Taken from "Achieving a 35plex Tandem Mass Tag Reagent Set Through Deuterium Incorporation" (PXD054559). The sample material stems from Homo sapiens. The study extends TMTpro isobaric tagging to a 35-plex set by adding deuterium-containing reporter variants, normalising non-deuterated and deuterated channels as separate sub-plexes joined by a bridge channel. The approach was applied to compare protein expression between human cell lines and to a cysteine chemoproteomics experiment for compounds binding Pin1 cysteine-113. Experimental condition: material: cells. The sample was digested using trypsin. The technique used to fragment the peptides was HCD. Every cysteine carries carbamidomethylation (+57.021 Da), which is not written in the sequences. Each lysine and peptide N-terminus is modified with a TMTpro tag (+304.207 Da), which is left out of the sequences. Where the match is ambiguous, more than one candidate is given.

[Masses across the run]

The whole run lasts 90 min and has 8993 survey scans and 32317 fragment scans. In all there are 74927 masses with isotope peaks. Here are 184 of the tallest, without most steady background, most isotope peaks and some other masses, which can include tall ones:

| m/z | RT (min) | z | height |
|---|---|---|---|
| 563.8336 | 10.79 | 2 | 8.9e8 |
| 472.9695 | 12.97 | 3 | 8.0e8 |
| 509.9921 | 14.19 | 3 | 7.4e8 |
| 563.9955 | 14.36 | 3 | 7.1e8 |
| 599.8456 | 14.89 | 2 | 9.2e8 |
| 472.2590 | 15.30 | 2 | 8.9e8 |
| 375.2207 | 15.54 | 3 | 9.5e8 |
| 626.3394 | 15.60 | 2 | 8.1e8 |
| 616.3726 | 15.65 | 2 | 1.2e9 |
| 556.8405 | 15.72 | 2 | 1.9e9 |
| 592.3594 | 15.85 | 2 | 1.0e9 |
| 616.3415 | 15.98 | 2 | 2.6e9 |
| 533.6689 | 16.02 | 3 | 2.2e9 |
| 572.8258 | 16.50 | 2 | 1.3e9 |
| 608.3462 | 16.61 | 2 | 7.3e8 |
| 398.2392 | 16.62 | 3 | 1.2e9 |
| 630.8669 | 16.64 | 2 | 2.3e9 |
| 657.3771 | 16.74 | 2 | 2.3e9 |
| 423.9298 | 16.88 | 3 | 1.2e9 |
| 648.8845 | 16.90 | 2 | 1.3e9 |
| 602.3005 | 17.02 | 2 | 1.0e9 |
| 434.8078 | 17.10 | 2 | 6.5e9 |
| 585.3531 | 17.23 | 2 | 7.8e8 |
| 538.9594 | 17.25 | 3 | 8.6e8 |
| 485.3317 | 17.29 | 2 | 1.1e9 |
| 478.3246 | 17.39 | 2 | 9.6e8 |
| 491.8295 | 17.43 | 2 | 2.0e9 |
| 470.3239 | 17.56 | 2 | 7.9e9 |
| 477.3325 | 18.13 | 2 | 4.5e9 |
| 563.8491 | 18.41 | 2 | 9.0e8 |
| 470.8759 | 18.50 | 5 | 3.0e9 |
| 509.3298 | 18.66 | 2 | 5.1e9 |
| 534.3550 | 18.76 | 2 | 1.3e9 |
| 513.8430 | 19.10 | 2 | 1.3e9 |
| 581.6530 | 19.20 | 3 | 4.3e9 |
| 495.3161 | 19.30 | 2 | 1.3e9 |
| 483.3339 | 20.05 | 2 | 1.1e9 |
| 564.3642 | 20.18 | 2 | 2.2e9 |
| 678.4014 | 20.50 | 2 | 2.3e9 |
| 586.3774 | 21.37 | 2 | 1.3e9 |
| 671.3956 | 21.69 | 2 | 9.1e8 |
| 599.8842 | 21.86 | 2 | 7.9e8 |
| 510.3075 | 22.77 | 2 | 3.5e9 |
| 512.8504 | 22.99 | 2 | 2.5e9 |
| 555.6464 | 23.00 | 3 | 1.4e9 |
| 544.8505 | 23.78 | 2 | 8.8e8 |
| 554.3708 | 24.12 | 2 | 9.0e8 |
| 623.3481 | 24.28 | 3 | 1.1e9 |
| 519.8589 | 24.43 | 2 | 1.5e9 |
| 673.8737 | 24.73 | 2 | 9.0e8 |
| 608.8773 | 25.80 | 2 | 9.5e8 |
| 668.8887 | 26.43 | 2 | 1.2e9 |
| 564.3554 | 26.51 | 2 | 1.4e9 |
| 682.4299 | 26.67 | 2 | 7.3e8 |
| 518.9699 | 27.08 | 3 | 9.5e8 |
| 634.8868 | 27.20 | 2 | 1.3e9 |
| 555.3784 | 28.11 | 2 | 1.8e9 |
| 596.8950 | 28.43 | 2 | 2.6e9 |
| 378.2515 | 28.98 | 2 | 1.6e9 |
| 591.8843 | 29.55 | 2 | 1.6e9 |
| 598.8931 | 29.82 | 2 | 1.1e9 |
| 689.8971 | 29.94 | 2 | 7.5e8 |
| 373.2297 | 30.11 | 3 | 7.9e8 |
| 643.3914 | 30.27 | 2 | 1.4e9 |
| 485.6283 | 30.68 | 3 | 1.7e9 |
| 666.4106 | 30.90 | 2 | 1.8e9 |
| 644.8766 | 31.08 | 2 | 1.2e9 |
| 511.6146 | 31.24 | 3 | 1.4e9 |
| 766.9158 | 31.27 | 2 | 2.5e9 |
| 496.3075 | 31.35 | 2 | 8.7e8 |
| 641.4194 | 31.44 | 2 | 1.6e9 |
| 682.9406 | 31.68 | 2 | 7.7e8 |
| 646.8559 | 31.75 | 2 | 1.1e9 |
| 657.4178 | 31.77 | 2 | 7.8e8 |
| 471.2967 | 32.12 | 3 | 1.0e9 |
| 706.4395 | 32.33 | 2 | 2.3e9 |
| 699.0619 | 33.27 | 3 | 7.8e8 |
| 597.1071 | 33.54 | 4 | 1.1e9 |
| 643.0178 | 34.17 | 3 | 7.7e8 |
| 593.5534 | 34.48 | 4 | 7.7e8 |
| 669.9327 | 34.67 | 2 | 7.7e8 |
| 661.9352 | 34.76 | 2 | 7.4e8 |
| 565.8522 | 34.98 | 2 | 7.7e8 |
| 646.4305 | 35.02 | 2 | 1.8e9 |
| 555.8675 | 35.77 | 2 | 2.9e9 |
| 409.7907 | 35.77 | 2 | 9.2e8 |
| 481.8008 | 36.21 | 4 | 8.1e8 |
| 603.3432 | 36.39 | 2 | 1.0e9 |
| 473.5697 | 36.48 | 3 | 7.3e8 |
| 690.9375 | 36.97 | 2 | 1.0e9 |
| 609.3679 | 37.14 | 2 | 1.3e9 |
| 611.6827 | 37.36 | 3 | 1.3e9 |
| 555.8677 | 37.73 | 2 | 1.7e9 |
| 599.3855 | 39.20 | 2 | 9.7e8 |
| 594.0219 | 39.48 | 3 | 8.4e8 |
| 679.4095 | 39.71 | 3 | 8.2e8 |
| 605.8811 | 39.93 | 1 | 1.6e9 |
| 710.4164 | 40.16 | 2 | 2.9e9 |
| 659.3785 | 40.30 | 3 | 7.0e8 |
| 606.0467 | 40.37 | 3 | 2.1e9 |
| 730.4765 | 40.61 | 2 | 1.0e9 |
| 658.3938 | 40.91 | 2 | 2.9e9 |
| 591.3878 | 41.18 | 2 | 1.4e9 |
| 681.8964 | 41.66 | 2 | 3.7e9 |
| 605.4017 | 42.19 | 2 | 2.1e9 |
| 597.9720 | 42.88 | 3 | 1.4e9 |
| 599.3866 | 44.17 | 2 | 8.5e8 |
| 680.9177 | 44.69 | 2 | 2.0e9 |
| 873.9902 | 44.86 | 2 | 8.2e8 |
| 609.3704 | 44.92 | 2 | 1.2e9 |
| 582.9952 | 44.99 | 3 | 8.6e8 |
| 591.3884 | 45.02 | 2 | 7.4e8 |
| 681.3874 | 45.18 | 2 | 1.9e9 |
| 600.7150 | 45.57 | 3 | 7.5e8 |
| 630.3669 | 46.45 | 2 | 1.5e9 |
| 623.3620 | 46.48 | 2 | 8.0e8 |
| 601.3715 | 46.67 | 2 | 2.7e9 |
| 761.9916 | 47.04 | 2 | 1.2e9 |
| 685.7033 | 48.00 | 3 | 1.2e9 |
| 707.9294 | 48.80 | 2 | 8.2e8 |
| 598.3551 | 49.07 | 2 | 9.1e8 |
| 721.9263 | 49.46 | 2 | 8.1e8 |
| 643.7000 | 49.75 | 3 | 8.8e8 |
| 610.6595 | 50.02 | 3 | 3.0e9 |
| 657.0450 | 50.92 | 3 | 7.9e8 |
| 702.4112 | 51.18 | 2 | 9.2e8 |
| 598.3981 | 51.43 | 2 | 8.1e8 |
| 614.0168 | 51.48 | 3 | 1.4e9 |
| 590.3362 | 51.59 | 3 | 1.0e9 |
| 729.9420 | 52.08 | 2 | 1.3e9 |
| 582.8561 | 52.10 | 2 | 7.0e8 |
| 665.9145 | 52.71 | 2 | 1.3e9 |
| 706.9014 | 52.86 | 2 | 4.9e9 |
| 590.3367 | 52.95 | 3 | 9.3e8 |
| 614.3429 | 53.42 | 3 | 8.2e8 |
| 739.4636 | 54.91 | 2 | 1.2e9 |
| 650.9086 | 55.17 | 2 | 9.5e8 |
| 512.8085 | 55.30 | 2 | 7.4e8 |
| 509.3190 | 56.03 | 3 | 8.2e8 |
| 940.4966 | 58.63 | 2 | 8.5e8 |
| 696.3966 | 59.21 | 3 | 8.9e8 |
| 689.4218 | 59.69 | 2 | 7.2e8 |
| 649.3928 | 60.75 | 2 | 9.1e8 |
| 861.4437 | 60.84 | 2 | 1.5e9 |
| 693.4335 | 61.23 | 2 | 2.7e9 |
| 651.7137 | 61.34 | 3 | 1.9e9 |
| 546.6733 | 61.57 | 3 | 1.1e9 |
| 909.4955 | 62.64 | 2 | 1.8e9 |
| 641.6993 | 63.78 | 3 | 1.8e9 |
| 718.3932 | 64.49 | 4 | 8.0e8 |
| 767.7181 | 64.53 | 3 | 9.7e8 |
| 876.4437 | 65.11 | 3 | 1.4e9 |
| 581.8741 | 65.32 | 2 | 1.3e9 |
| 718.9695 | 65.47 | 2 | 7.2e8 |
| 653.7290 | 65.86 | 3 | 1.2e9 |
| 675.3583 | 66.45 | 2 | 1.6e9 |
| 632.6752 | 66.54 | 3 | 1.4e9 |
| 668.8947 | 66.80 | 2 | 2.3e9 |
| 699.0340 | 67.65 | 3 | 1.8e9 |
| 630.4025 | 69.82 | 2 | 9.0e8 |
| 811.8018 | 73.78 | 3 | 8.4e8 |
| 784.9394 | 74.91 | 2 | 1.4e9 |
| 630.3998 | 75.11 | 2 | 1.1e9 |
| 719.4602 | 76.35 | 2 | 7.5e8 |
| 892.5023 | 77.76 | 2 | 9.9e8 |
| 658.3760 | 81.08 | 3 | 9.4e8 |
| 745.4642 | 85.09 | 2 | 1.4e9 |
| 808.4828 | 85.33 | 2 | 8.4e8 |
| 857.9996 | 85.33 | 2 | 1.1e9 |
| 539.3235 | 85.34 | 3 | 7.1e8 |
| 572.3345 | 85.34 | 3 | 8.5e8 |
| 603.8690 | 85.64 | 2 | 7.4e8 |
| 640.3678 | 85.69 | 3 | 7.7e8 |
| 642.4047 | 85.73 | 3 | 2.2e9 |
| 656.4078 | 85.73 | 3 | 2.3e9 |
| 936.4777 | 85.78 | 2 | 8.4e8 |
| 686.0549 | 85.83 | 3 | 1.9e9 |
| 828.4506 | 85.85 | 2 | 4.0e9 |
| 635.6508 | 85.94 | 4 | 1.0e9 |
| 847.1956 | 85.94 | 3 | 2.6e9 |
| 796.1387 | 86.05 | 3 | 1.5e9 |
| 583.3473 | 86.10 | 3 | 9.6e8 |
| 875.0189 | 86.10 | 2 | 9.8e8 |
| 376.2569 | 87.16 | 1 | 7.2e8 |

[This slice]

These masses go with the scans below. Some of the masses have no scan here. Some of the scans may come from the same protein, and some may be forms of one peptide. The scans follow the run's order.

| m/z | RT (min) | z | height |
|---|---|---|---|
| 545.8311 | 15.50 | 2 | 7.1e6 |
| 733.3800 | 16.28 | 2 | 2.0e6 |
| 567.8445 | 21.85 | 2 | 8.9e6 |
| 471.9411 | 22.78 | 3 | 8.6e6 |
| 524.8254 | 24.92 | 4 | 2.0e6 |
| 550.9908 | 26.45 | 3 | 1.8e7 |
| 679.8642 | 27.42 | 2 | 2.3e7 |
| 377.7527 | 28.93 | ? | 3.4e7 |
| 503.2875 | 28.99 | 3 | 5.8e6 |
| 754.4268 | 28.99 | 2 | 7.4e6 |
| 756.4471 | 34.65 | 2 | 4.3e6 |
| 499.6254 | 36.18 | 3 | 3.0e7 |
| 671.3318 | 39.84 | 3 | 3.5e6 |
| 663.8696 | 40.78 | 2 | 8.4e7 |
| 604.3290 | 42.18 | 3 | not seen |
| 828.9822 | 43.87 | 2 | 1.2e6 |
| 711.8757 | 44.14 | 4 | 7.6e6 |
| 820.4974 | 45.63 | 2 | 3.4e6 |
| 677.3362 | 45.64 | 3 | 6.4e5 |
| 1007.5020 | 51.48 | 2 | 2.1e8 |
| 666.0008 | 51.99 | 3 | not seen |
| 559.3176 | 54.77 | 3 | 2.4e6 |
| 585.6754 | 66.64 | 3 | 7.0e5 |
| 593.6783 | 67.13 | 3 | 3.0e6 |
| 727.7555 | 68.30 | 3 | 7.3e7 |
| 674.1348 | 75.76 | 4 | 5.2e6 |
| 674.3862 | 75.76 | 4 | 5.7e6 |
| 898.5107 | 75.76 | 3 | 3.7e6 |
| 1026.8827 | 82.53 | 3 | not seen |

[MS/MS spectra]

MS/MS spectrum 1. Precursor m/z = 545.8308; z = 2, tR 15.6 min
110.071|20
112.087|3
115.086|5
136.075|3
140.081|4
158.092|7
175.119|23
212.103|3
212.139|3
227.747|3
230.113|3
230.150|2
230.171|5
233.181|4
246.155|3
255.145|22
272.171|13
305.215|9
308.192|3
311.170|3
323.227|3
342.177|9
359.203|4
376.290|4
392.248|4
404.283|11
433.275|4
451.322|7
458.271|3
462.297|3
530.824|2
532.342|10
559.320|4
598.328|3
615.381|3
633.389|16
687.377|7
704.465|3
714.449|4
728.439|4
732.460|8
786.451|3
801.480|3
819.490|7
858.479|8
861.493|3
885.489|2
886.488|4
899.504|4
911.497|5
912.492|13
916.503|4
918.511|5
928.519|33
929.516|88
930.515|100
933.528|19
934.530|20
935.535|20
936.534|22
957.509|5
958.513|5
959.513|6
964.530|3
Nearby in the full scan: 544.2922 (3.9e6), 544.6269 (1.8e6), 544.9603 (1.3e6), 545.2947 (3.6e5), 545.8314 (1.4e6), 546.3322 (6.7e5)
Identified fragments:
175.119 → y1
272.171 → y2
359.203 → y3
458.271 → y4
559.320 → y5
687.377 → y6
404.283 → b1
532.342 → b2
633.389 → b3
732.460 → b4
819.490 → b5
158.092 → y1-NH3
255.145 → y2-NH3
342.177 → y3-NH3
615.381 → b3-H2O
714.449 → b4-H2O
801.480 → b5-H2O
376.290 → a1
704.465 → a4
112.087 → Imm-R-NH3
305.215 → intact tag
Ranking:
1. VQTVSPR	near certain
Source protein: Pleckstrin homology domain-containing family A member 1 (PLEKHA1, Q9HB21)

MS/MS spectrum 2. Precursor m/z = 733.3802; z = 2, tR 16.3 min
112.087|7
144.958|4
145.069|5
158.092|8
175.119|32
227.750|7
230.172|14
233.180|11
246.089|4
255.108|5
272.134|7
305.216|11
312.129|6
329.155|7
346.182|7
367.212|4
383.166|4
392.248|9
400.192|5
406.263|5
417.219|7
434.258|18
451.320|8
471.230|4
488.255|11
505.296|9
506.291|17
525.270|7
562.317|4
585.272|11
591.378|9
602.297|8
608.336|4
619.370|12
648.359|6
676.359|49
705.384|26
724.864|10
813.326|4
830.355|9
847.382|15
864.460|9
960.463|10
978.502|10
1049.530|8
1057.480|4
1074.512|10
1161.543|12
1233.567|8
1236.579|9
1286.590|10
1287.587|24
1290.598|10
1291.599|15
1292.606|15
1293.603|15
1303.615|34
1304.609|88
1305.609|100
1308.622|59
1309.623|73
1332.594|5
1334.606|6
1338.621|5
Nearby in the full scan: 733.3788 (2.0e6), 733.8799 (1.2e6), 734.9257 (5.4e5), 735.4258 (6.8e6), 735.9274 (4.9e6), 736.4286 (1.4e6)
Identified fragments:
175.119 → y1
346.182 → y3
417.219 → y4
488.255 → y5
602.297 → y6
847.382 → y8
960.463 → y9
1074.512 → y10
392.248 → b1
506.291 → b2
619.370 → b3
864.460 → b5
978.502 → b6
1049.530 → b7
158.092 → y1-NH3
272.134 → y2-NH3
329.155 → y3-NH3
400.192 → y4-NH3
471.230 → y5-NH3
585.272 → y6-NH3
830.355 → y8-NH3
1057.480 → y10-NH3
591.378 → a3
724.864 → parent-NH3++
112.087 → Imm-R-NH3
305.216 → intact tag
Ranking:
1. SNLNMNAAGNR	near certain
Source protein: Tudor domain-containing protein 3 (TDRD3, Q9H7E2)

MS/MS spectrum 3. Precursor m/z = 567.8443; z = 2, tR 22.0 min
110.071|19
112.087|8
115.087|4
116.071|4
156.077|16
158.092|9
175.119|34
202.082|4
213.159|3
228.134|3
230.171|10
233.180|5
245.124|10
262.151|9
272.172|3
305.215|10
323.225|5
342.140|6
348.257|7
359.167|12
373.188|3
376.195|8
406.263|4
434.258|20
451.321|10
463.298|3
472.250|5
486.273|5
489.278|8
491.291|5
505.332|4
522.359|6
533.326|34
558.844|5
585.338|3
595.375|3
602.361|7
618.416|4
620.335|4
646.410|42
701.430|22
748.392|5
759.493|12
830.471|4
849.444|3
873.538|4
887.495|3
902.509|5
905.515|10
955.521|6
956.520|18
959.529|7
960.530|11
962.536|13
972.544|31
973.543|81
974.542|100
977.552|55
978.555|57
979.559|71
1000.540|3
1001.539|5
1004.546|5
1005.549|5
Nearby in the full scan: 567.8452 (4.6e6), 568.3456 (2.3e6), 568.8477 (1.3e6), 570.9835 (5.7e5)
Identified fragments:
175.119 → y1
262.151 → y2
376.195 → y3
489.278 → y4
602.361 → y5
701.430 → y6
434.258 → b1
533.326 → b2
646.410 → b3
759.493 → b4
873.538 → b5
158.092 → y1-NH3
245.124 → y2-NH3
359.167 → y3-NH3
472.250 → y4-NH3
585.338 → y5-NH3
406.263 → a1
505.332 → a2
618.416 → a3
558.844 → parent-H2O++
112.087 → Imm-R-NH3
305.215 → intact tag
Ranking:
1. EVIINSR	near certain
Source protein: Propionyl-CoA carboxylase alpha chain, mitochondrial (PCCA, P05165)

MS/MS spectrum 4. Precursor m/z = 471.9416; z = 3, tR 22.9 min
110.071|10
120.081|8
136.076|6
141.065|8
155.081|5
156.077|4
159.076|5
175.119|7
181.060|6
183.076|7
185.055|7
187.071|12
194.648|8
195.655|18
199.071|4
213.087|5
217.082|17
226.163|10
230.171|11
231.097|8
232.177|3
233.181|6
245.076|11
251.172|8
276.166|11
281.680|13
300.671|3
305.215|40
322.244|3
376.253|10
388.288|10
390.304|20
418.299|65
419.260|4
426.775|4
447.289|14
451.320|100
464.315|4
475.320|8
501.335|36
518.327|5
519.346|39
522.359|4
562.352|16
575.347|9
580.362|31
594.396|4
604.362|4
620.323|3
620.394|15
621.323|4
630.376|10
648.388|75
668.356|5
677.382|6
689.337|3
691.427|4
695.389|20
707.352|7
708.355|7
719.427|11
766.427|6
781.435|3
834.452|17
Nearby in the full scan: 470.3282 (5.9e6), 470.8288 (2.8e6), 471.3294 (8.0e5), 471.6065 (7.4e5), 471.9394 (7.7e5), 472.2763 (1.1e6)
Identified fragments:
451.320 → y1
226.163 → y1++
580.362 → y2
695.389 → y3
766.427 → y4
418.299 → b1
519.346 → b2
648.388 → b3
719.427 → b4
834.452 → b5
562.352 → y2-H2O
281.680 → y2-H2O++
677.382 → y3-H2O
501.335 → b2-H2O
630.376 → b3-H2O
390.304 → a1
620.394 → a3
691.427 → a4
159.076 → int(AD-CO)
187.071 → int(AD)
213.087 → int(TE-H2O)
217.082 → int(DE-CO)
231.097 → int(TE)
245.076 → int(DE)
305.215 → intact tag
Ranking:
1. ITEADEK	near certain
Source protein: Large ribosomal subunit protein mL46 (MRPL46, Q9H2W6)

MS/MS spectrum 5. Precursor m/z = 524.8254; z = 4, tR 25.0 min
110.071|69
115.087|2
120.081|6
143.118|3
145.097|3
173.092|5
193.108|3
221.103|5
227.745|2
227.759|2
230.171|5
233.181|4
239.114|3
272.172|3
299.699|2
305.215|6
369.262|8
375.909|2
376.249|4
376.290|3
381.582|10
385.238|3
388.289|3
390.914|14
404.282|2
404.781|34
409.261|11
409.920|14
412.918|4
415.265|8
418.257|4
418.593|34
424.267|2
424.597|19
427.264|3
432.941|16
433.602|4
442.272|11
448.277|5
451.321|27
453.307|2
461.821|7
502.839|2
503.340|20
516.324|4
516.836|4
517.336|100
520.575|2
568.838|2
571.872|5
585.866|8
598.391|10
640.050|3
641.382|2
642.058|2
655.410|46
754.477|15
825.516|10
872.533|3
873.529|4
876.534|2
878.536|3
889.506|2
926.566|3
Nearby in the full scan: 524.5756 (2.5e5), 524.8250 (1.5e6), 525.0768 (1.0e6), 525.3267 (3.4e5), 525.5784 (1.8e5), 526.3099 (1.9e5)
Identified fragments:
451.321 → y1
598.391 → y2
299.699 → y2++
655.410 → y3
754.477 → y4
825.516 → y5
926.566 → y6
369.262 → b1++
404.781 → b2++
453.307 → b3++
517.336 → b4++
585.866 → b5++
390.914 → b5+++
424.597 → b6+++
448.277 → b7+++
520.575 → parent-NH3++++
145.097 → int(TA-CO)
173.092 → int(TA)
221.103 → int(HT-H2O)
239.114 → int(HT)
110.071 → Imm-H
120.081 → Imm-F
305.215 → intact tag
Ranking:
1. KAPQHTAVGFK	near certain
Source protein: 26S proteasome non-ATPase regulatory subunit 3 (PSMD3, O43242)

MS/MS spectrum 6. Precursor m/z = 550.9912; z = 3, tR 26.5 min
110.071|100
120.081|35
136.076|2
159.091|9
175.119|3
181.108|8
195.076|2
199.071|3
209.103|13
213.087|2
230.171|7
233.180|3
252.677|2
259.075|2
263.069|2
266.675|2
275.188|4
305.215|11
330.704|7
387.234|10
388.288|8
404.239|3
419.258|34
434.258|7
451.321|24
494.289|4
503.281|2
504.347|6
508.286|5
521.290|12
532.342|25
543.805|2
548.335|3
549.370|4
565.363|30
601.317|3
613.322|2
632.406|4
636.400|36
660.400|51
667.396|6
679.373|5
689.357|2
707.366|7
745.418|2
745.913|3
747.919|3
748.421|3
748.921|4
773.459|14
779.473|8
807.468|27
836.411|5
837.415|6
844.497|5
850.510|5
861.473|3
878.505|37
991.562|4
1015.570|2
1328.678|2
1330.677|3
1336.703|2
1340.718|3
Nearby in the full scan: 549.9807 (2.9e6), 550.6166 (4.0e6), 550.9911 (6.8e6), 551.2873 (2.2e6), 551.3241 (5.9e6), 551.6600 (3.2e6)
Identified fragments:
451.321 → y1
565.363 → y2
636.400 → y3
773.459 → y4
387.234 → y4++
844.497 → y5
991.562 → y6
419.258 → b1
532.342 → b2
660.400 → b3
807.468 → b4
878.505 → b5
1015.570 → b6
508.286 → b6++
543.805 → b7++
548.335 → y2-NH3
861.473 → b5-NH3
504.347 → a2
632.406 → a3
779.473 → a4
850.510 → a5
181.108 → int(AH-CO)
209.103 → int(AH)
110.071 → Imm-H
120.081 → Imm-F
305.215 → intact tag
Ranking:
1. NIQFAHANK	near certain
Source protein: Elongin-A (ELOA, Q14241)

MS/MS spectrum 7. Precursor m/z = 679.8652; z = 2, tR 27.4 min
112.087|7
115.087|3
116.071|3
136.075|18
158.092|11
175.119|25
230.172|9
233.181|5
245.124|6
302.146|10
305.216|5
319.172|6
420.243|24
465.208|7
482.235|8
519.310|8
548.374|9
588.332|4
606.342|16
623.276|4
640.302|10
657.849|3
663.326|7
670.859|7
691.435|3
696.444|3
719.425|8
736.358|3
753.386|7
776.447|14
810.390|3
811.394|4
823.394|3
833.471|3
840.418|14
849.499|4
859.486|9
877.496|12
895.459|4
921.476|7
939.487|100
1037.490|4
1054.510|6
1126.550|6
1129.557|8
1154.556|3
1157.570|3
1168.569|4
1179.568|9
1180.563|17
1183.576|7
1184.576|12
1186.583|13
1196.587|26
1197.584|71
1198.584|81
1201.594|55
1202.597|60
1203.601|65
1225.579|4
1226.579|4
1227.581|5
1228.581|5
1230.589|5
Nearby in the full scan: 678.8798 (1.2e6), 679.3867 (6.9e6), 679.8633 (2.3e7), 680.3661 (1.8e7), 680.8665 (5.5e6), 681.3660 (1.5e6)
Identified fragments:
175.119 → y1
319.172 → y3
482.235 → y4
640.302 → y6
753.386 → y7
840.418 → y8
939.487 → y9
420.243 → b1
519.310 → b2
606.342 → b3
719.425 → b4
776.447 → b5
877.496 → b6
158.092 → y1-NH3
245.124 → y2-NH3
302.146 → y3-NH3
465.208 → y4-NH3
623.276 → y6-NH3
736.358 → y7-NH3
823.394 → y8-NH3
921.476 → y9-H2O
588.332 → b3-H2O
859.486 → b6-H2O
691.435 → a4
849.499 → a6
670.859 → parent-H2O++
112.087 → Imm-R-NH3
136.075 → Imm-Y
305.216 → intact tag
Ranking:
1. DVSLGTYGSR	near certain
Source protein: 182 kDa tankyrase-1-binding protein (TNKS1BP1, Q9C0C2)

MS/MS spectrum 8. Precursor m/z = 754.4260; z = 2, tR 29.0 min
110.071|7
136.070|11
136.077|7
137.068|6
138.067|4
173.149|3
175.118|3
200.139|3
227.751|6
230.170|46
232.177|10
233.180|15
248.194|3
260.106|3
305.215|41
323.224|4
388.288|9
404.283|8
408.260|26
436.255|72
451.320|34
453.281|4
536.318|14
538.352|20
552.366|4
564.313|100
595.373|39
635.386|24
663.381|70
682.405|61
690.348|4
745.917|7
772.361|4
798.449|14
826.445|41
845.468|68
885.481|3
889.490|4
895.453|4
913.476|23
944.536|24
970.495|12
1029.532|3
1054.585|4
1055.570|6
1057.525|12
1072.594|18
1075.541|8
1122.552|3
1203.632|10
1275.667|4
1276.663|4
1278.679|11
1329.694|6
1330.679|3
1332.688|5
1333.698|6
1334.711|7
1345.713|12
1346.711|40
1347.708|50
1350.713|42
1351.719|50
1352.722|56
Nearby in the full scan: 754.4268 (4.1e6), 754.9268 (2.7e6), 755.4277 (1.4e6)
Identified fragments:
451.320 → y1
538.352 → y2
595.373 → y3
682.405 → y4
845.468 → y5
944.536 → y6
1072.594 → y7
436.255 → b1
564.313 → b2
663.381 → b3
826.445 → b4
913.476 → b5
970.495 → b6
1057.525 → b7
1054.585 → y7-H2O
1055.570 → y7-NH3
408.260 → a1
536.318 → a2
635.386 → a3
798.449 → a4
885.481 → a5
1029.532 → a7
745.917 → parent-NH3++
136.077 → Imm-Y
305.215 → intact tag
Ranking:
1. MQVYSGSK	near certain
Source protein: Elongin-A (ELOA, Q14241)

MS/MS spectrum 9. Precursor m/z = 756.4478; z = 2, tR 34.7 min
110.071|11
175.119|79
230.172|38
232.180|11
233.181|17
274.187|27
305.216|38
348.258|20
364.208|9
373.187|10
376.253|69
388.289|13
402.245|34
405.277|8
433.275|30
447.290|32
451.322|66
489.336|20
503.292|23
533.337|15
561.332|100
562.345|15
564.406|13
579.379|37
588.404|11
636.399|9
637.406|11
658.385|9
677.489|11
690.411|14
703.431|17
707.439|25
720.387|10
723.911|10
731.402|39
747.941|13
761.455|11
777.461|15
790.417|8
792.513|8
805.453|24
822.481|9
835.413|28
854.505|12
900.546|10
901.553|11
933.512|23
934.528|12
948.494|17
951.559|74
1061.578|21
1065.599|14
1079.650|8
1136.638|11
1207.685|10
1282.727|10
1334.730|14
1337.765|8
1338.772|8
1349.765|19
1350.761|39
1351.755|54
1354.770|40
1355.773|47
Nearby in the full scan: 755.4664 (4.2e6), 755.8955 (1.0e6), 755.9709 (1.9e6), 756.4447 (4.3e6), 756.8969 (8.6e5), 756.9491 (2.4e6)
Identified fragments:
451.322 → y1
579.379 → y2
707.439 → y3
854.505 → y4
951.559 → y5
1065.599 → y6
1136.638 → y7
376.253 → b1
447.290 → b2
561.332 → b3
658.385 → b4
805.453 → b5
933.512 → b6
1061.578 → b7
690.411 → y3-NH3
934.528 → y5-NH3
348.258 → a1
533.337 → a3
777.461 → a5
373.187 → int(PFQ)
305.216 → intact tag
Ranking:
1. AANPFQQK	near certain
Source protein: Protein tweety homolog 3 (TTYH3, Q9C0H2)

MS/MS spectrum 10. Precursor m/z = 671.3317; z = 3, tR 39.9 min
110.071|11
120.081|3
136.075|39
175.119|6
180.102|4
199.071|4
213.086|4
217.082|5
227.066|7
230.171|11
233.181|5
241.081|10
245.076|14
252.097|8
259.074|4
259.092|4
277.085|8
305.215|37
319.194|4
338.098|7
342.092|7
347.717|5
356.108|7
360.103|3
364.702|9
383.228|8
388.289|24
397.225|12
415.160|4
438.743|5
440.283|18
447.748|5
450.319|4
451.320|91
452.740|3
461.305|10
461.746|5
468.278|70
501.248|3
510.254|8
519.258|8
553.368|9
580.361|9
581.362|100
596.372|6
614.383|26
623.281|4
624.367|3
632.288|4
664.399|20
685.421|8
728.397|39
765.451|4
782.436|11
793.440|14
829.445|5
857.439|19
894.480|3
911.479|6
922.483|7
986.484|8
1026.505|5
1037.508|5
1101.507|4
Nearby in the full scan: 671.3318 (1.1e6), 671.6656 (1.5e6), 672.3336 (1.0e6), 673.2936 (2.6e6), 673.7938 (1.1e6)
Identified fragments:
451.320 → y1
614.383 → y2
685.421 → y3
782.436 → y4
911.479 → y5
1026.505 → y6
468.278 → b1
581.362 → b2
728.397 → b3
857.439 → b4
986.484 → b5
1101.507 → b6
596.372 → y2-H2O
664.399 → b3-CH4SO
793.440 → b4-CH4SO
922.483 → b5-CH4SO
1037.508 → b6-CH4SO
440.283 → a1
553.368 → a2
829.445 → a4
199.071 → int(ED(-18.01)-CO)
217.082 → int(ED-CO)
227.066 → int(ED(-18.01))
241.081 → int(EE-H2O)
245.076 → int(ED)
259.074 → int(M(+15.99)E-H2O)
259.092 → int(EE)
277.085 → int(M(+15.99)E)
342.092 → int(DED(-18.01))
136.075 → Imm-Y
305.215 → intact tag
Ranking:
1. YLM(+15.99)EEDED(-18.01)AYK	likely
2. YLM(+15.99)EEDE(-18.01)DAYK	long shot
Source protein: Large ribosomal subunit protein uL18 (RPL5, P46777)

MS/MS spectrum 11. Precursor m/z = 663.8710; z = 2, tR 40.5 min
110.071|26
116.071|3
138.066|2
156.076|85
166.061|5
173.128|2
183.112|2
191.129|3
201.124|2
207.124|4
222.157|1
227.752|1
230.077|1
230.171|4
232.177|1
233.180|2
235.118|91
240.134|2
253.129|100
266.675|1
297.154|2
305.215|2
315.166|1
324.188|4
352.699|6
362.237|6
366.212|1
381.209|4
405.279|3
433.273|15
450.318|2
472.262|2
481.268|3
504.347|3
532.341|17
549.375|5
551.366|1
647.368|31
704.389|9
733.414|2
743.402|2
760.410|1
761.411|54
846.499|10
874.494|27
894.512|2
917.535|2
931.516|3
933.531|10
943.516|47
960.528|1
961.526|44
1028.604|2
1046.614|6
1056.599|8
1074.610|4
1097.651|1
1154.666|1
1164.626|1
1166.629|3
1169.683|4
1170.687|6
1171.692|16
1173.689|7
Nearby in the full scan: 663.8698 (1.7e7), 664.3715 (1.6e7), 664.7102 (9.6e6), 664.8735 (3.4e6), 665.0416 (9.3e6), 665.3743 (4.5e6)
Identified fragments:
156.076 → y1
253.129 → y2
366.212 → y3
362.237 → b1
433.273 → b2
532.341 → b3
647.368 → b4
704.389 → b5
761.411 → b6
874.494 → b7
961.526 → b8
1074.610 → b9
138.066 → y1-H2O
235.118 → y2-H2O
743.402 → b6-H2O
943.516 → b8-H2O
1056.599 → b9-H2O
405.279 → a2
504.347 → a3
733.414 → a6
846.499 → a7
933.531 → a8
1046.614 → a9
173.128 → int(LS-CO)
183.112 → int(LS-H2O)
201.124 → int(LS)
230.077 → int(DGG)
315.166 → int(GGLS)
110.071 → Imm-H
305.215 → intact tag
Ranking:
1. GAVDGGLSIPH	near certain
Source protein: Large ribosomal subunit protein uL18 (RPL5, P46777)

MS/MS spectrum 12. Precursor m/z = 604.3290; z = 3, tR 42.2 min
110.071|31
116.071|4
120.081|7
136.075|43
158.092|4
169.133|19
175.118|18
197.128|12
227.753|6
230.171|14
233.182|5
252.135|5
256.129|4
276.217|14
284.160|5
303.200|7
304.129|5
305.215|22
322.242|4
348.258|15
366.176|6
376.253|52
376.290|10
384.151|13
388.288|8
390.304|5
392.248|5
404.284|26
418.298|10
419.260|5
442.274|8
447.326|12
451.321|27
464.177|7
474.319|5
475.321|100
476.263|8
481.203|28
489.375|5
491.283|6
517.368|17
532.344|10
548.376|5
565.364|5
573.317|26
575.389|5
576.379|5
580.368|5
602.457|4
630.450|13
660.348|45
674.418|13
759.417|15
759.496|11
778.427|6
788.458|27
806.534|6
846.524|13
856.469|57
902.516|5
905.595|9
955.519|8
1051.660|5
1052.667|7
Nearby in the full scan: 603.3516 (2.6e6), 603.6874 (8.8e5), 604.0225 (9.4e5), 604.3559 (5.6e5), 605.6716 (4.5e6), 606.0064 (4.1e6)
Identified fragments:
175.118 → y1
476.263 → y4
573.317 → y5
660.348 → y6
759.417 → y7
856.469 → y8
376.253 → b1
475.321 → b2
955.519 → b7
158.092 → y1-NH3
348.258 → a1
447.326 → a2
252.135 → int(PPG)
256.129 → int(SPA)
284.160 → int(PVS)
366.176 → int(PPGN)
384.151 → int(PGND)
481.203 → int(PPGND)
305.215 → intact tag
Ranking:
1. AVPPGNDPVSPAMVR	near certain
Source protein: Ubiquitin carboxyl-terminal hydrolase 19 (USP19, O94966)

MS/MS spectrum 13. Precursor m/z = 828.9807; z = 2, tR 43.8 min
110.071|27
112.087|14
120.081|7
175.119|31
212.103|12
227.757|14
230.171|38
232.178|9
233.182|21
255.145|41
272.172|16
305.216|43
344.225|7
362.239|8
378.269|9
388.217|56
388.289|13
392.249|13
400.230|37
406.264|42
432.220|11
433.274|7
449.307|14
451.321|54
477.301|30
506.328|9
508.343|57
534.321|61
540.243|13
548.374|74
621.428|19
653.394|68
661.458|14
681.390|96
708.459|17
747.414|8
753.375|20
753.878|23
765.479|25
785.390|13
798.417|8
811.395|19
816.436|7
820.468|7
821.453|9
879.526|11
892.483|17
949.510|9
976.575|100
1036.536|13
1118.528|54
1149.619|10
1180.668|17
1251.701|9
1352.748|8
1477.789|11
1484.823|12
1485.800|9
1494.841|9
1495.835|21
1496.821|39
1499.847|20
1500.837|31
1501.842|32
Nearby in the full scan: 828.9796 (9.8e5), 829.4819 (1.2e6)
Identified fragments:
451.321 → y1
508.343 → y2
621.428 → y3
708.459 → y4
765.479 → y5
879.526 → y6
976.575 → y7
1180.668 → y9
1251.701 → y10
406.264 → b1
477.301 → b2
534.321 → b3
681.390 → b4
892.483 → b6
949.510 → b7
1036.536 → b8
1149.619 → b9
378.269 → a1
449.307 → a2
506.328 → a3
653.394 → a4
820.468 → parent-NH3++
212.103 → int(PN)
120.081 → Imm-F
305.216 → intact tag
Ranking:
1. TAGFPNGSLGK	near certain
Source protein: G-protein coupled receptor family C group 5 member B (GPRC5B, Q9NZH0)

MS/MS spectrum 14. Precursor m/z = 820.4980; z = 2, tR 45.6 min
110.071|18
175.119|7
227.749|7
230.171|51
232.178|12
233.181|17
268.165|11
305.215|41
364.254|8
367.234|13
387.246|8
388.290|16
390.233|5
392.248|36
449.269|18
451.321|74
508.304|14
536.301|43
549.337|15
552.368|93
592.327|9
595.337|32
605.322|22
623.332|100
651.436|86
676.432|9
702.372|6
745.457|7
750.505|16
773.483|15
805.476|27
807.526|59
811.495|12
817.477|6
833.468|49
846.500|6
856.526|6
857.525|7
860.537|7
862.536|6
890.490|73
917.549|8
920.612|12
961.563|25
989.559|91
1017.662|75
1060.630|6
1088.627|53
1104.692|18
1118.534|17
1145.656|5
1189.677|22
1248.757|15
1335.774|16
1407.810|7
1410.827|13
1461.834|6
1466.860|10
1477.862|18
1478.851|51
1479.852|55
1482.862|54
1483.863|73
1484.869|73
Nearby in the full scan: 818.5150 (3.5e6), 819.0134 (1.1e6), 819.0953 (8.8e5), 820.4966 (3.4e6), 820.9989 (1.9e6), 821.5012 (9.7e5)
Identified fragments:
451.321 → y1
552.368 → y2
651.436 → y3
750.505 → y4
807.526 → y5
920.612 → y6
1017.662 → y7
1104.692 → y8
1248.757 → y10
392.248 → b1
449.269 → b2
536.301 → b3
623.332 → b4
833.468 → b6
890.490 → b7
989.559 → b8
1088.627 → b9
1189.677 → b10
605.322 → b4-H2O
702.372 → b5-H2O
364.254 → a1
508.304 → a3
595.337 → a4
805.476 → a6
961.563 → a8
1060.630 → a9
811.495 → parent-H2O++
268.165 → int(PLG)
367.234 → int(PLGV)
305.215 → intact tag
Ranking:
1. SGSSPLGVVTK	near certain
Source protein: Zinc finger protein 516 (ZNF516, Q92618)

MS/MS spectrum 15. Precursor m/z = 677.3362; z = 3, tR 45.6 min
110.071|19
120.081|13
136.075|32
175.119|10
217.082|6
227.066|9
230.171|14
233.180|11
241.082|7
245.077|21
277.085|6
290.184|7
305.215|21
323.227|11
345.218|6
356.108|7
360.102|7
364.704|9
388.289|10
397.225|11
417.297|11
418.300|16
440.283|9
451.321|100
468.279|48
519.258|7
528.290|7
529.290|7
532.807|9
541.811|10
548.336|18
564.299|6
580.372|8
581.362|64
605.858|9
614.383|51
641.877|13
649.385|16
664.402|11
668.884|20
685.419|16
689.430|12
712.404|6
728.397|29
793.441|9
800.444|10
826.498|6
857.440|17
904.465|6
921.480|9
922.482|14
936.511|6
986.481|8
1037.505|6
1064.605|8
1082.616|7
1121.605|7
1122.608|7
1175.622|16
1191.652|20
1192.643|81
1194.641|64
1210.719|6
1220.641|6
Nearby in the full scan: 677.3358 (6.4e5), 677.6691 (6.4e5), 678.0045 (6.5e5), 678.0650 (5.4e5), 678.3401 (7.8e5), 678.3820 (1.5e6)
Identified fragments:
451.321 → y1
614.383 → y2
685.419 → y3
800.444 → y4
468.279 → b1
581.362 → b2
728.397 → b3
857.440 → b4
986.481 → b5
664.402 → b3-CH4SO
793.441 → b4-CH4SO
922.482 → b5-CH4SO
1037.505 → b6-CH4SO
440.283 → a1
360.102 → int(DED)
136.075 → Imm-Y
305.215 → intact tag
Ranking:
1. YLM(+15.99)EEDEDAYK	near certain
Source protein: Large ribosomal subunit protein uL18 (RPL5, P46777)

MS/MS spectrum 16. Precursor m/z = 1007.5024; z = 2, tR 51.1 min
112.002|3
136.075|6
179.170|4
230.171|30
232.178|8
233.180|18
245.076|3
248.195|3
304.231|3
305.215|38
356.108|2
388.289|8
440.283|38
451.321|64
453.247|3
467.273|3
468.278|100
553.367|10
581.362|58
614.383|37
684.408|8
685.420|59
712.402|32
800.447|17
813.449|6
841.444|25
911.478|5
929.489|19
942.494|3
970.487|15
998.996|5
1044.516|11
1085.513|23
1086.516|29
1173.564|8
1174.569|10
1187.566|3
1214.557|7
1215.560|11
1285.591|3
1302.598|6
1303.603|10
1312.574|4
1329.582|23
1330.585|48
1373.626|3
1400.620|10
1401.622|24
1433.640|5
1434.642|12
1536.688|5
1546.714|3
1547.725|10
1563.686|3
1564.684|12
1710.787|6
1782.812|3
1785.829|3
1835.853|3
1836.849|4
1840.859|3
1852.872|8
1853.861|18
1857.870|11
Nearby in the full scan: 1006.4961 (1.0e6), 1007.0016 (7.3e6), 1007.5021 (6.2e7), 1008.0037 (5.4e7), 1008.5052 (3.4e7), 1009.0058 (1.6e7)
Against scan 15, this peptide measures about 16.00 Da lighter. Shared peaks include that scan's b1, b2, y1, y2, y3 and y4. Shifted by that mass: that scan's b3 to 712.402, b4 to 841.444, b5 to 970.487.
Identified fragments:
451.321 → y1
614.383 → y2
685.420 → y3
800.447 → y4
929.489 → y5
1044.516 → y6
1173.564 → y7
1302.598 → y8
1433.640 → y9
1546.714 → y10
468.278 → b1
581.362 → b2
712.402 → b3
841.444 → b4
970.487 → b5
1085.513 → b6
1214.557 → b7
1329.582 → b8
1400.620 → b9
1563.686 → b10
911.478 → y5-H2O
440.283 → a1
553.367 → a2
684.408 → a3
813.449 → a4
942.494 → a5
998.996 → parent-NH3++
245.076 → int(ED)
136.075 → Imm-Y
305.215 → intact tag
1086.516 → b6 13C
1174.569 → y7 13C
Ranking:
1. YLMEEDEDAYK	near certain
Source protein: Large ribosomal subunit protein uL18 (RPL5, P46777)

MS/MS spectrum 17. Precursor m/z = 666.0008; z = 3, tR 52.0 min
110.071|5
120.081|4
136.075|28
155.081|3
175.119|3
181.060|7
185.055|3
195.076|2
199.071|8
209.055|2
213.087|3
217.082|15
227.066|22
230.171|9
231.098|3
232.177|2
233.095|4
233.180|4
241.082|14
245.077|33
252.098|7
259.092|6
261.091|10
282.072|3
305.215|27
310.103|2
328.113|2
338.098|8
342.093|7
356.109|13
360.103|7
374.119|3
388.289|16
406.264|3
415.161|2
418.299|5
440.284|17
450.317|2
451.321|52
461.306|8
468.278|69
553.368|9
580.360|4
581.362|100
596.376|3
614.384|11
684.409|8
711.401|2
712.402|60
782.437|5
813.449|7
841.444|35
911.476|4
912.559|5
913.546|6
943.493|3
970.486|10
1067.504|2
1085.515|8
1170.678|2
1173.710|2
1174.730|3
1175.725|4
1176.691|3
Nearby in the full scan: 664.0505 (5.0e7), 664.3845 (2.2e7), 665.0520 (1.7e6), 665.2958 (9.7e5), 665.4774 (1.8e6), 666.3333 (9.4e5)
Against scan 16, the neutral mass is about 18.01 Da lighter. Shared peaks include scan 16's b1, b2, b3, b4, b5, b6, y1 and y2. Shifted by that mass: that scan's y4 to 782.437, y5 to 911.476.
Identified fragments:
451.321 → y1
614.384 → y2
782.437 → y4
911.476 → y5
468.278 → b1
581.362 → b2
712.402 → b3
841.444 → b4
970.486 → b5
1085.515 → b6
596.376 → y2-H2O
1067.504 → b6-H2O
440.284 → a1
553.368 → a2
684.409 → a3
813.449 → a4
199.071 → int(ED(-18.01)-CO)
209.055 → int(ED(-18.01)-H2O)
217.082 → int(ED-CO)
227.066 → int(ED(-18.01))
231.098 → int(EE-CO)
233.095 → int(ME-CO)
241.082 → int(EE-H2O)
245.077 → int(ED)
259.092 → int(EE)
261.091 → int(ME)
342.093 → int(DED(-18.01))
356.109 → int(EED-H2O)
374.119 → int(EED)
136.075 → Imm-Y
305.215 → intact tag
Ranking:
1. YLMEEDED(-18.01)AYK	likely
2. YLMEEDE(-18.01)DAYK	long shot
Source protein: Large ribosomal subunit protein uL18 (RPL5, P46777)

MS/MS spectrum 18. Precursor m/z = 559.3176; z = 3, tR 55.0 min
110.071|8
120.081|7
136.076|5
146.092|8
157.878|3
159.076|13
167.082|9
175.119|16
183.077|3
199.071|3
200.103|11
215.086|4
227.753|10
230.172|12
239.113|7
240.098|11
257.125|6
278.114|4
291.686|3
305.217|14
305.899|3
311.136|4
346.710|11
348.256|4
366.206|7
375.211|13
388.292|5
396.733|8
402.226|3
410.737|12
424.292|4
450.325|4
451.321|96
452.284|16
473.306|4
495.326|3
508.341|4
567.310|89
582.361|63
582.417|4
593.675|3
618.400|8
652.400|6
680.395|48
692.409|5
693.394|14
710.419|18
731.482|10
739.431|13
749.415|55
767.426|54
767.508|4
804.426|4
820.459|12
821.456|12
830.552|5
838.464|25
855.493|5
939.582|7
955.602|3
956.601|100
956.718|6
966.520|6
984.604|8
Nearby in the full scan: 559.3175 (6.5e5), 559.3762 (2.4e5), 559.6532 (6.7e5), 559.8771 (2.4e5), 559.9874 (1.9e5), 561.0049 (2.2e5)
Identified fragments:
451.321 → y1
582.361 → y2
291.686 → y2++
710.419 → y3
452.284 → b1
567.310 → b2
680.395 → b3
767.426 → b4
838.464 → b5
966.520 → b6
692.409 → y3-H2O
693.394 → y3-NH3
821.456 → y4-NH3
749.415 → b4-H2O
820.459 → b5-H2O
424.292 → a1
652.400 → a3
739.431 → a4
159.076 → int(SA)
200.103 → int(AQ)
257.125 → int(QQ)
120.081 → Imm-F
305.217 → intact tag
Ranking:
1. FDLSAQQMK	near certain
Source protein: BBSome complex member BBS5 (BBS5, Q8N3I7)

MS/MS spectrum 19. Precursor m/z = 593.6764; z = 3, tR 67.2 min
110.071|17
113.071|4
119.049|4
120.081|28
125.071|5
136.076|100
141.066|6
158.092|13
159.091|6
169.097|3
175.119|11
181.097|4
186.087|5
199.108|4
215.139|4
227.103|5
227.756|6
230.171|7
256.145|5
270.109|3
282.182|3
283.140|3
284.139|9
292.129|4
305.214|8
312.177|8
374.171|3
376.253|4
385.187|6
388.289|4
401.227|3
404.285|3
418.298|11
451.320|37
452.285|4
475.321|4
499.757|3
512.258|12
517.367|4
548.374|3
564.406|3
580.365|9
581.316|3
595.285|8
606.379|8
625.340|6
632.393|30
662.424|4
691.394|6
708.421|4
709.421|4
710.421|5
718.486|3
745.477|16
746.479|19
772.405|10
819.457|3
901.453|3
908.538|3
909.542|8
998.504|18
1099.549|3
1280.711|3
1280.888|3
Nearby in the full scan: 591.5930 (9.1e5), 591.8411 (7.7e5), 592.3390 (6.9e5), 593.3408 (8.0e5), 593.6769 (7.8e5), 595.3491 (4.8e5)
Identified fragments:
451.320 → y1
580.365 → y2
708.421 → y3
418.298 → b1
517.367 → b2
632.393 → b3
745.477 → b4
908.538 → b5
691.394 → y3-NH3
136.076 → Imm-Y
305.214 → intact tag
Ranking:
1. LVDLYYQEK	near certain
Source protein: Superkiller complex protein 3 (SKIC3, Q6PGP7)

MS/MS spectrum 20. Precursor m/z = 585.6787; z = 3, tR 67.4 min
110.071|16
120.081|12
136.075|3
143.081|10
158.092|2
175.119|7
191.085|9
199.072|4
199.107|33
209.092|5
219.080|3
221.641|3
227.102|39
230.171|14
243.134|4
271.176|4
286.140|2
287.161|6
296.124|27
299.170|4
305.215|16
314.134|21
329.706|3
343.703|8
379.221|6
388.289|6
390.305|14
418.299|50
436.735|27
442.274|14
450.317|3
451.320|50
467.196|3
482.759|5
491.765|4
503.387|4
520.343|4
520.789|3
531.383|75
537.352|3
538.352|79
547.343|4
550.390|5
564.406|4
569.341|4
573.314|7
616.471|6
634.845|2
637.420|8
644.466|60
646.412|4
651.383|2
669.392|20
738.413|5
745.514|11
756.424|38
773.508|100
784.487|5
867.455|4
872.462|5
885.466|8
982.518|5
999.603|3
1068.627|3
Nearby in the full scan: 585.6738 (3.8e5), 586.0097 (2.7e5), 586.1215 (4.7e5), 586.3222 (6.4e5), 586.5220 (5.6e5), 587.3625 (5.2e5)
Identified fragments:
451.320 → y1
550.390 → y2
637.420 → y3
784.487 → y4
442.274 → b1
221.641 → b1++
573.314 → b2
287.161 → b2++
343.703 → b3++
379.221 → b4++
872.462 → b5
436.735 → b5++
110.071 → Imm-H
120.081 → Imm-F
305.215 → intact tag
Ranking:
1. HMLADVFSVK	near certain
Source protein: Translin-associated protein X (TSNAX, Q99598)

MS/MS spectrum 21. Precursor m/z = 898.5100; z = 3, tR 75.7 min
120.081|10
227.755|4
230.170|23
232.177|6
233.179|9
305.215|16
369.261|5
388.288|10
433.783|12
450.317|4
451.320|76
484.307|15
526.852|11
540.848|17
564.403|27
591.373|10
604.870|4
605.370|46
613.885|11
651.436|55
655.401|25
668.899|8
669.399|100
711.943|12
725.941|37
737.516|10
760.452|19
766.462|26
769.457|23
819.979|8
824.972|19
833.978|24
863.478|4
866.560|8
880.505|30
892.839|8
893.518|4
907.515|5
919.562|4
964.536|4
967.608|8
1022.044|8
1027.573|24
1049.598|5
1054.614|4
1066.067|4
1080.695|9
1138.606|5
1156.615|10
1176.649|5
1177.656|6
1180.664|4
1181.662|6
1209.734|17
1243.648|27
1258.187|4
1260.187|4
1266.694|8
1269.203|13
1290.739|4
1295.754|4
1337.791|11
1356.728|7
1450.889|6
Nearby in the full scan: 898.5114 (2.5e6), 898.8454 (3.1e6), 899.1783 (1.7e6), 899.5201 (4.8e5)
Identified fragments:
451.320 → y1
564.403 → y2
651.436 → y3
766.462 → y4
880.505 → y5
1027.573 → y6
1156.615 → y7
1243.648 → y8
1356.728 → y9
737.516 → b1
369.261 → b1++
866.560 → b2
433.783 → b2++
967.608 → b3
484.307 → b3++
1080.695 → b4
540.848 → b4++
1209.734 → b5
605.370 → b5++
1337.791 → b6
669.399 → b6++
725.941 → b7++
769.457 → b8++
833.978 → b9++
907.515 → b10++
964.536 → b11++
1022.044 → b12++
863.478 → y5-NH3
1138.606 → y7-H2O
760.452 → b8-H2O++
824.972 → b9-H2O++
892.839 → parent-NH3+++
120.081 → Imm-F
305.215 → intact tag
Ranking:
1. KETLEQLSEFNDSLK	near certain
Source protein: Protein LZIC (LZIC, Q8WZA0)

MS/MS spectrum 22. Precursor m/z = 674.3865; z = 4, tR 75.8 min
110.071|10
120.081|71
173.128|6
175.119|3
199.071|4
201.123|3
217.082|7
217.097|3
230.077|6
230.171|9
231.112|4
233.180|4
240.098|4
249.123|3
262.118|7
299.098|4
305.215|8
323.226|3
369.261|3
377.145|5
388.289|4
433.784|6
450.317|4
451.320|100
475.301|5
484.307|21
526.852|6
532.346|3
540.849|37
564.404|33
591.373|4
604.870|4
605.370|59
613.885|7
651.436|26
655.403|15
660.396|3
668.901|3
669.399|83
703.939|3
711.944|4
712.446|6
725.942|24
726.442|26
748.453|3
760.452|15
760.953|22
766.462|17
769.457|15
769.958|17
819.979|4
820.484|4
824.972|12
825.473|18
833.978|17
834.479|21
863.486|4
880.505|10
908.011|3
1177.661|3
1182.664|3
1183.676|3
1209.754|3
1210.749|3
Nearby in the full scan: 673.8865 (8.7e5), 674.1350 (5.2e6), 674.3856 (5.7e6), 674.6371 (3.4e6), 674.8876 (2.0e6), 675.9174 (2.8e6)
Identified fragments:
451.320 → y1
564.404 → y2
651.436 → y3
766.462 → y4
880.505 → y5
369.261 → b1++
433.784 → b2++
484.307 → b3++
540.849 → b4++
605.370 → b5++
669.399 → b6++
725.942 → b7++
769.457 → b8++
833.978 → b9++
748.453 → y4-H2O
863.486 → y5-NH3
475.301 → b3-H2O++
660.396 → b6-H2O++
760.452 → b8-H2O++
824.972 → b9-H2O++
825.473 → b9-NH3++
173.128 → int(LS-CO)
199.071 → int(SE-H2O)
201.123 → int(LS)
217.082 → int(SE)
230.077 → int(ND)
262.118 → int(FN)
377.145 → int(FND)
120.081 → Imm-F
305.215 → intact tag
726.442 → b7++ 13C
760.953 → b8-H2O++ 13C
769.958 → b8++ 13C
834.479 → b9++ 13C
Ranking:
1. KETLEQLSEFNDSLK selected as M+1	near certain
Source protein: Protein LZIC (LZIC, Q8WZA0)

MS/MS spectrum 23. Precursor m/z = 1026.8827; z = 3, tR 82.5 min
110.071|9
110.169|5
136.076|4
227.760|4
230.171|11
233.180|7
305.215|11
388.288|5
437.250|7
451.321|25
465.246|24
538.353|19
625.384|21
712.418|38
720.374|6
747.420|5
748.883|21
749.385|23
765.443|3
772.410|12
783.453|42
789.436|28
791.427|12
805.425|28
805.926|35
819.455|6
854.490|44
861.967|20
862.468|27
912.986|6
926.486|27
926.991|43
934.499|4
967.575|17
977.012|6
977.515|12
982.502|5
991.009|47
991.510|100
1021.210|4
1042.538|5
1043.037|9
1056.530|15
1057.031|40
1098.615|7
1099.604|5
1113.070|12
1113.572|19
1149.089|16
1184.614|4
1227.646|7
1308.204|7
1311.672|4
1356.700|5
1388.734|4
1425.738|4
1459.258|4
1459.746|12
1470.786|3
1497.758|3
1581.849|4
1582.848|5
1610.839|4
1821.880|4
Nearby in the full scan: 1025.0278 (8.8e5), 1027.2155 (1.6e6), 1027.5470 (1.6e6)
Identified fragments:
451.321 → y1
538.353 → y2
625.384 → y3
712.418 → y4
783.453 → y5
854.490 → y6
967.575 → y7
1098.615 → y8
1227.646 → y9
1356.700 → y10
465.246 → b1
789.436 → b4
1311.672 → b10
720.374 → b11++
748.883 → b12++
805.425 → b13++
861.967 → b14++
926.486 → b15++
991.009 → b16++
1056.530 → b17++
1113.070 → b18++
765.443 → y5-H2O
991.510 → y17-NH3++
772.410 → b4-NH3
982.502 → b16-NH3++
437.250 → a1
1021.210 → parent-NH3+++
305.215 → intact tag
749.385 → b12++ 13C
805.926 → b13++ 13C
862.468 → b14++ 13C
926.991 → b15++ 13C
1113.572 → b18++ 13C
Ranking:
1. CPARPPPSGSQGLLEEMLAASSSK	near certain
Source protein: 182 kDa tankyrase-1-binding protein (TNKS1BP1, Q9C0C2)

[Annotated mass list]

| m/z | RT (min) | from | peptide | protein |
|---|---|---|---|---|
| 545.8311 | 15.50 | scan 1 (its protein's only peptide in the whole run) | VQTVSPR | PLEKHA1 (rests on one peptide) |
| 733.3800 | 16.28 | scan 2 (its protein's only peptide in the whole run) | SNLNMNAAGNR | TDRD3 (rests on one peptide) |
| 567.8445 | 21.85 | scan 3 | EVIINSR | PCCA |
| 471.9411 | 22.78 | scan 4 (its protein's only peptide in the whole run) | ITEADEK | MRPL46 (rests on one peptide) |
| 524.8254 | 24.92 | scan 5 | KAPQHTAVGFK | PSMD3 |
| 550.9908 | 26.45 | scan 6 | NIQFAHANK | ELOA |
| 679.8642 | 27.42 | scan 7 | DVSLGTYGSR | TNKS1BP1 |
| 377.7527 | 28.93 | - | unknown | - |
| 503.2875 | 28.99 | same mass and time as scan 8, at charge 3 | MQVYSGSK | ELOA |
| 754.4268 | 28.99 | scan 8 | MQVYSGSK | ELOA |
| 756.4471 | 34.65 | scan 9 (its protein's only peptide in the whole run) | AANPFQQK | TTYH3 (rests on one peptide) |
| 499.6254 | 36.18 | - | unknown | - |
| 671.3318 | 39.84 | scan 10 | YLM(+15.99)EEDED(-18.01)AYK (site uncertain) | RPL5 |
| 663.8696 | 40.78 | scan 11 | GAVDGGLSIPH | RPL5 |
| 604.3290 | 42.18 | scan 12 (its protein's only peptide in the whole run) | AVPPGNDPVSPAMVR | USP19 (rests on one peptide) |
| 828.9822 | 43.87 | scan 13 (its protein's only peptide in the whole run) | TAGFPNGSLGK | GPRC5B (rests on one peptide) |
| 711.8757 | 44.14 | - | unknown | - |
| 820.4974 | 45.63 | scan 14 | SGSSPLGVVTK | ZNF516 |
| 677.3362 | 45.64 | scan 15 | YLM(+15.99)EEDEDAYK | RPL5 |
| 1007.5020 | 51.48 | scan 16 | YLMEEDEDAYK | RPL5 |
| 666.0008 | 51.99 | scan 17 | YLMEEDED(-18.01)AYK (site uncertain) | RPL5 |
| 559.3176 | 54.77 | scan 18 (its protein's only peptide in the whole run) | FDLSAQQMK | BBS5 (rests on one peptide) |
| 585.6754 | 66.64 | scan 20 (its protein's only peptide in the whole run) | HMLADVFSVK | TSNAX (rests on one peptide) |
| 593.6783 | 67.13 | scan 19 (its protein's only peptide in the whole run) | LVDLYYQEK | SKIC3 (rests on one peptide) |
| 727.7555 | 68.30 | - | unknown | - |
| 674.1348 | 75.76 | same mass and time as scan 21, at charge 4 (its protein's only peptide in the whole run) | KETLEQLSEFNDSLK | LZIC (rests on one peptide) |
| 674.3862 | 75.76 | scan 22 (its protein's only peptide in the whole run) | KETLEQLSEFNDSLK selected as M+1 | LZIC (rests on one peptide) |
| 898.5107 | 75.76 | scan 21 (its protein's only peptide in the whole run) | KETLEQLSEFNDSLK | LZIC (rests on one peptide) |
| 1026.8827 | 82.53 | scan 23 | CPARPPPSGSQGLLEEMLAASSSK | TNKS1BP1 |

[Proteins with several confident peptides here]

- Scans 6 and 8: 2 peptides of Elongin-A (ELOA, Q14241). These scans cover residues 534-541 and 647-655 of its 772 residues.
- Scans 7 and 23: 2 peptides of 182 kDa tankyrase-1-binding protein (TNKS1BP1, Q9C0C2). These scans cover residues 934-943 and 1443-1466 of its 1729 residues.
- Scans 10, 11, 15, 16 and 17: 2 peptides of Large ribosomal subunit protein uL18 (RPL5, P46777). These scans cover residues 165-175 and 210-220 of its 297 residues.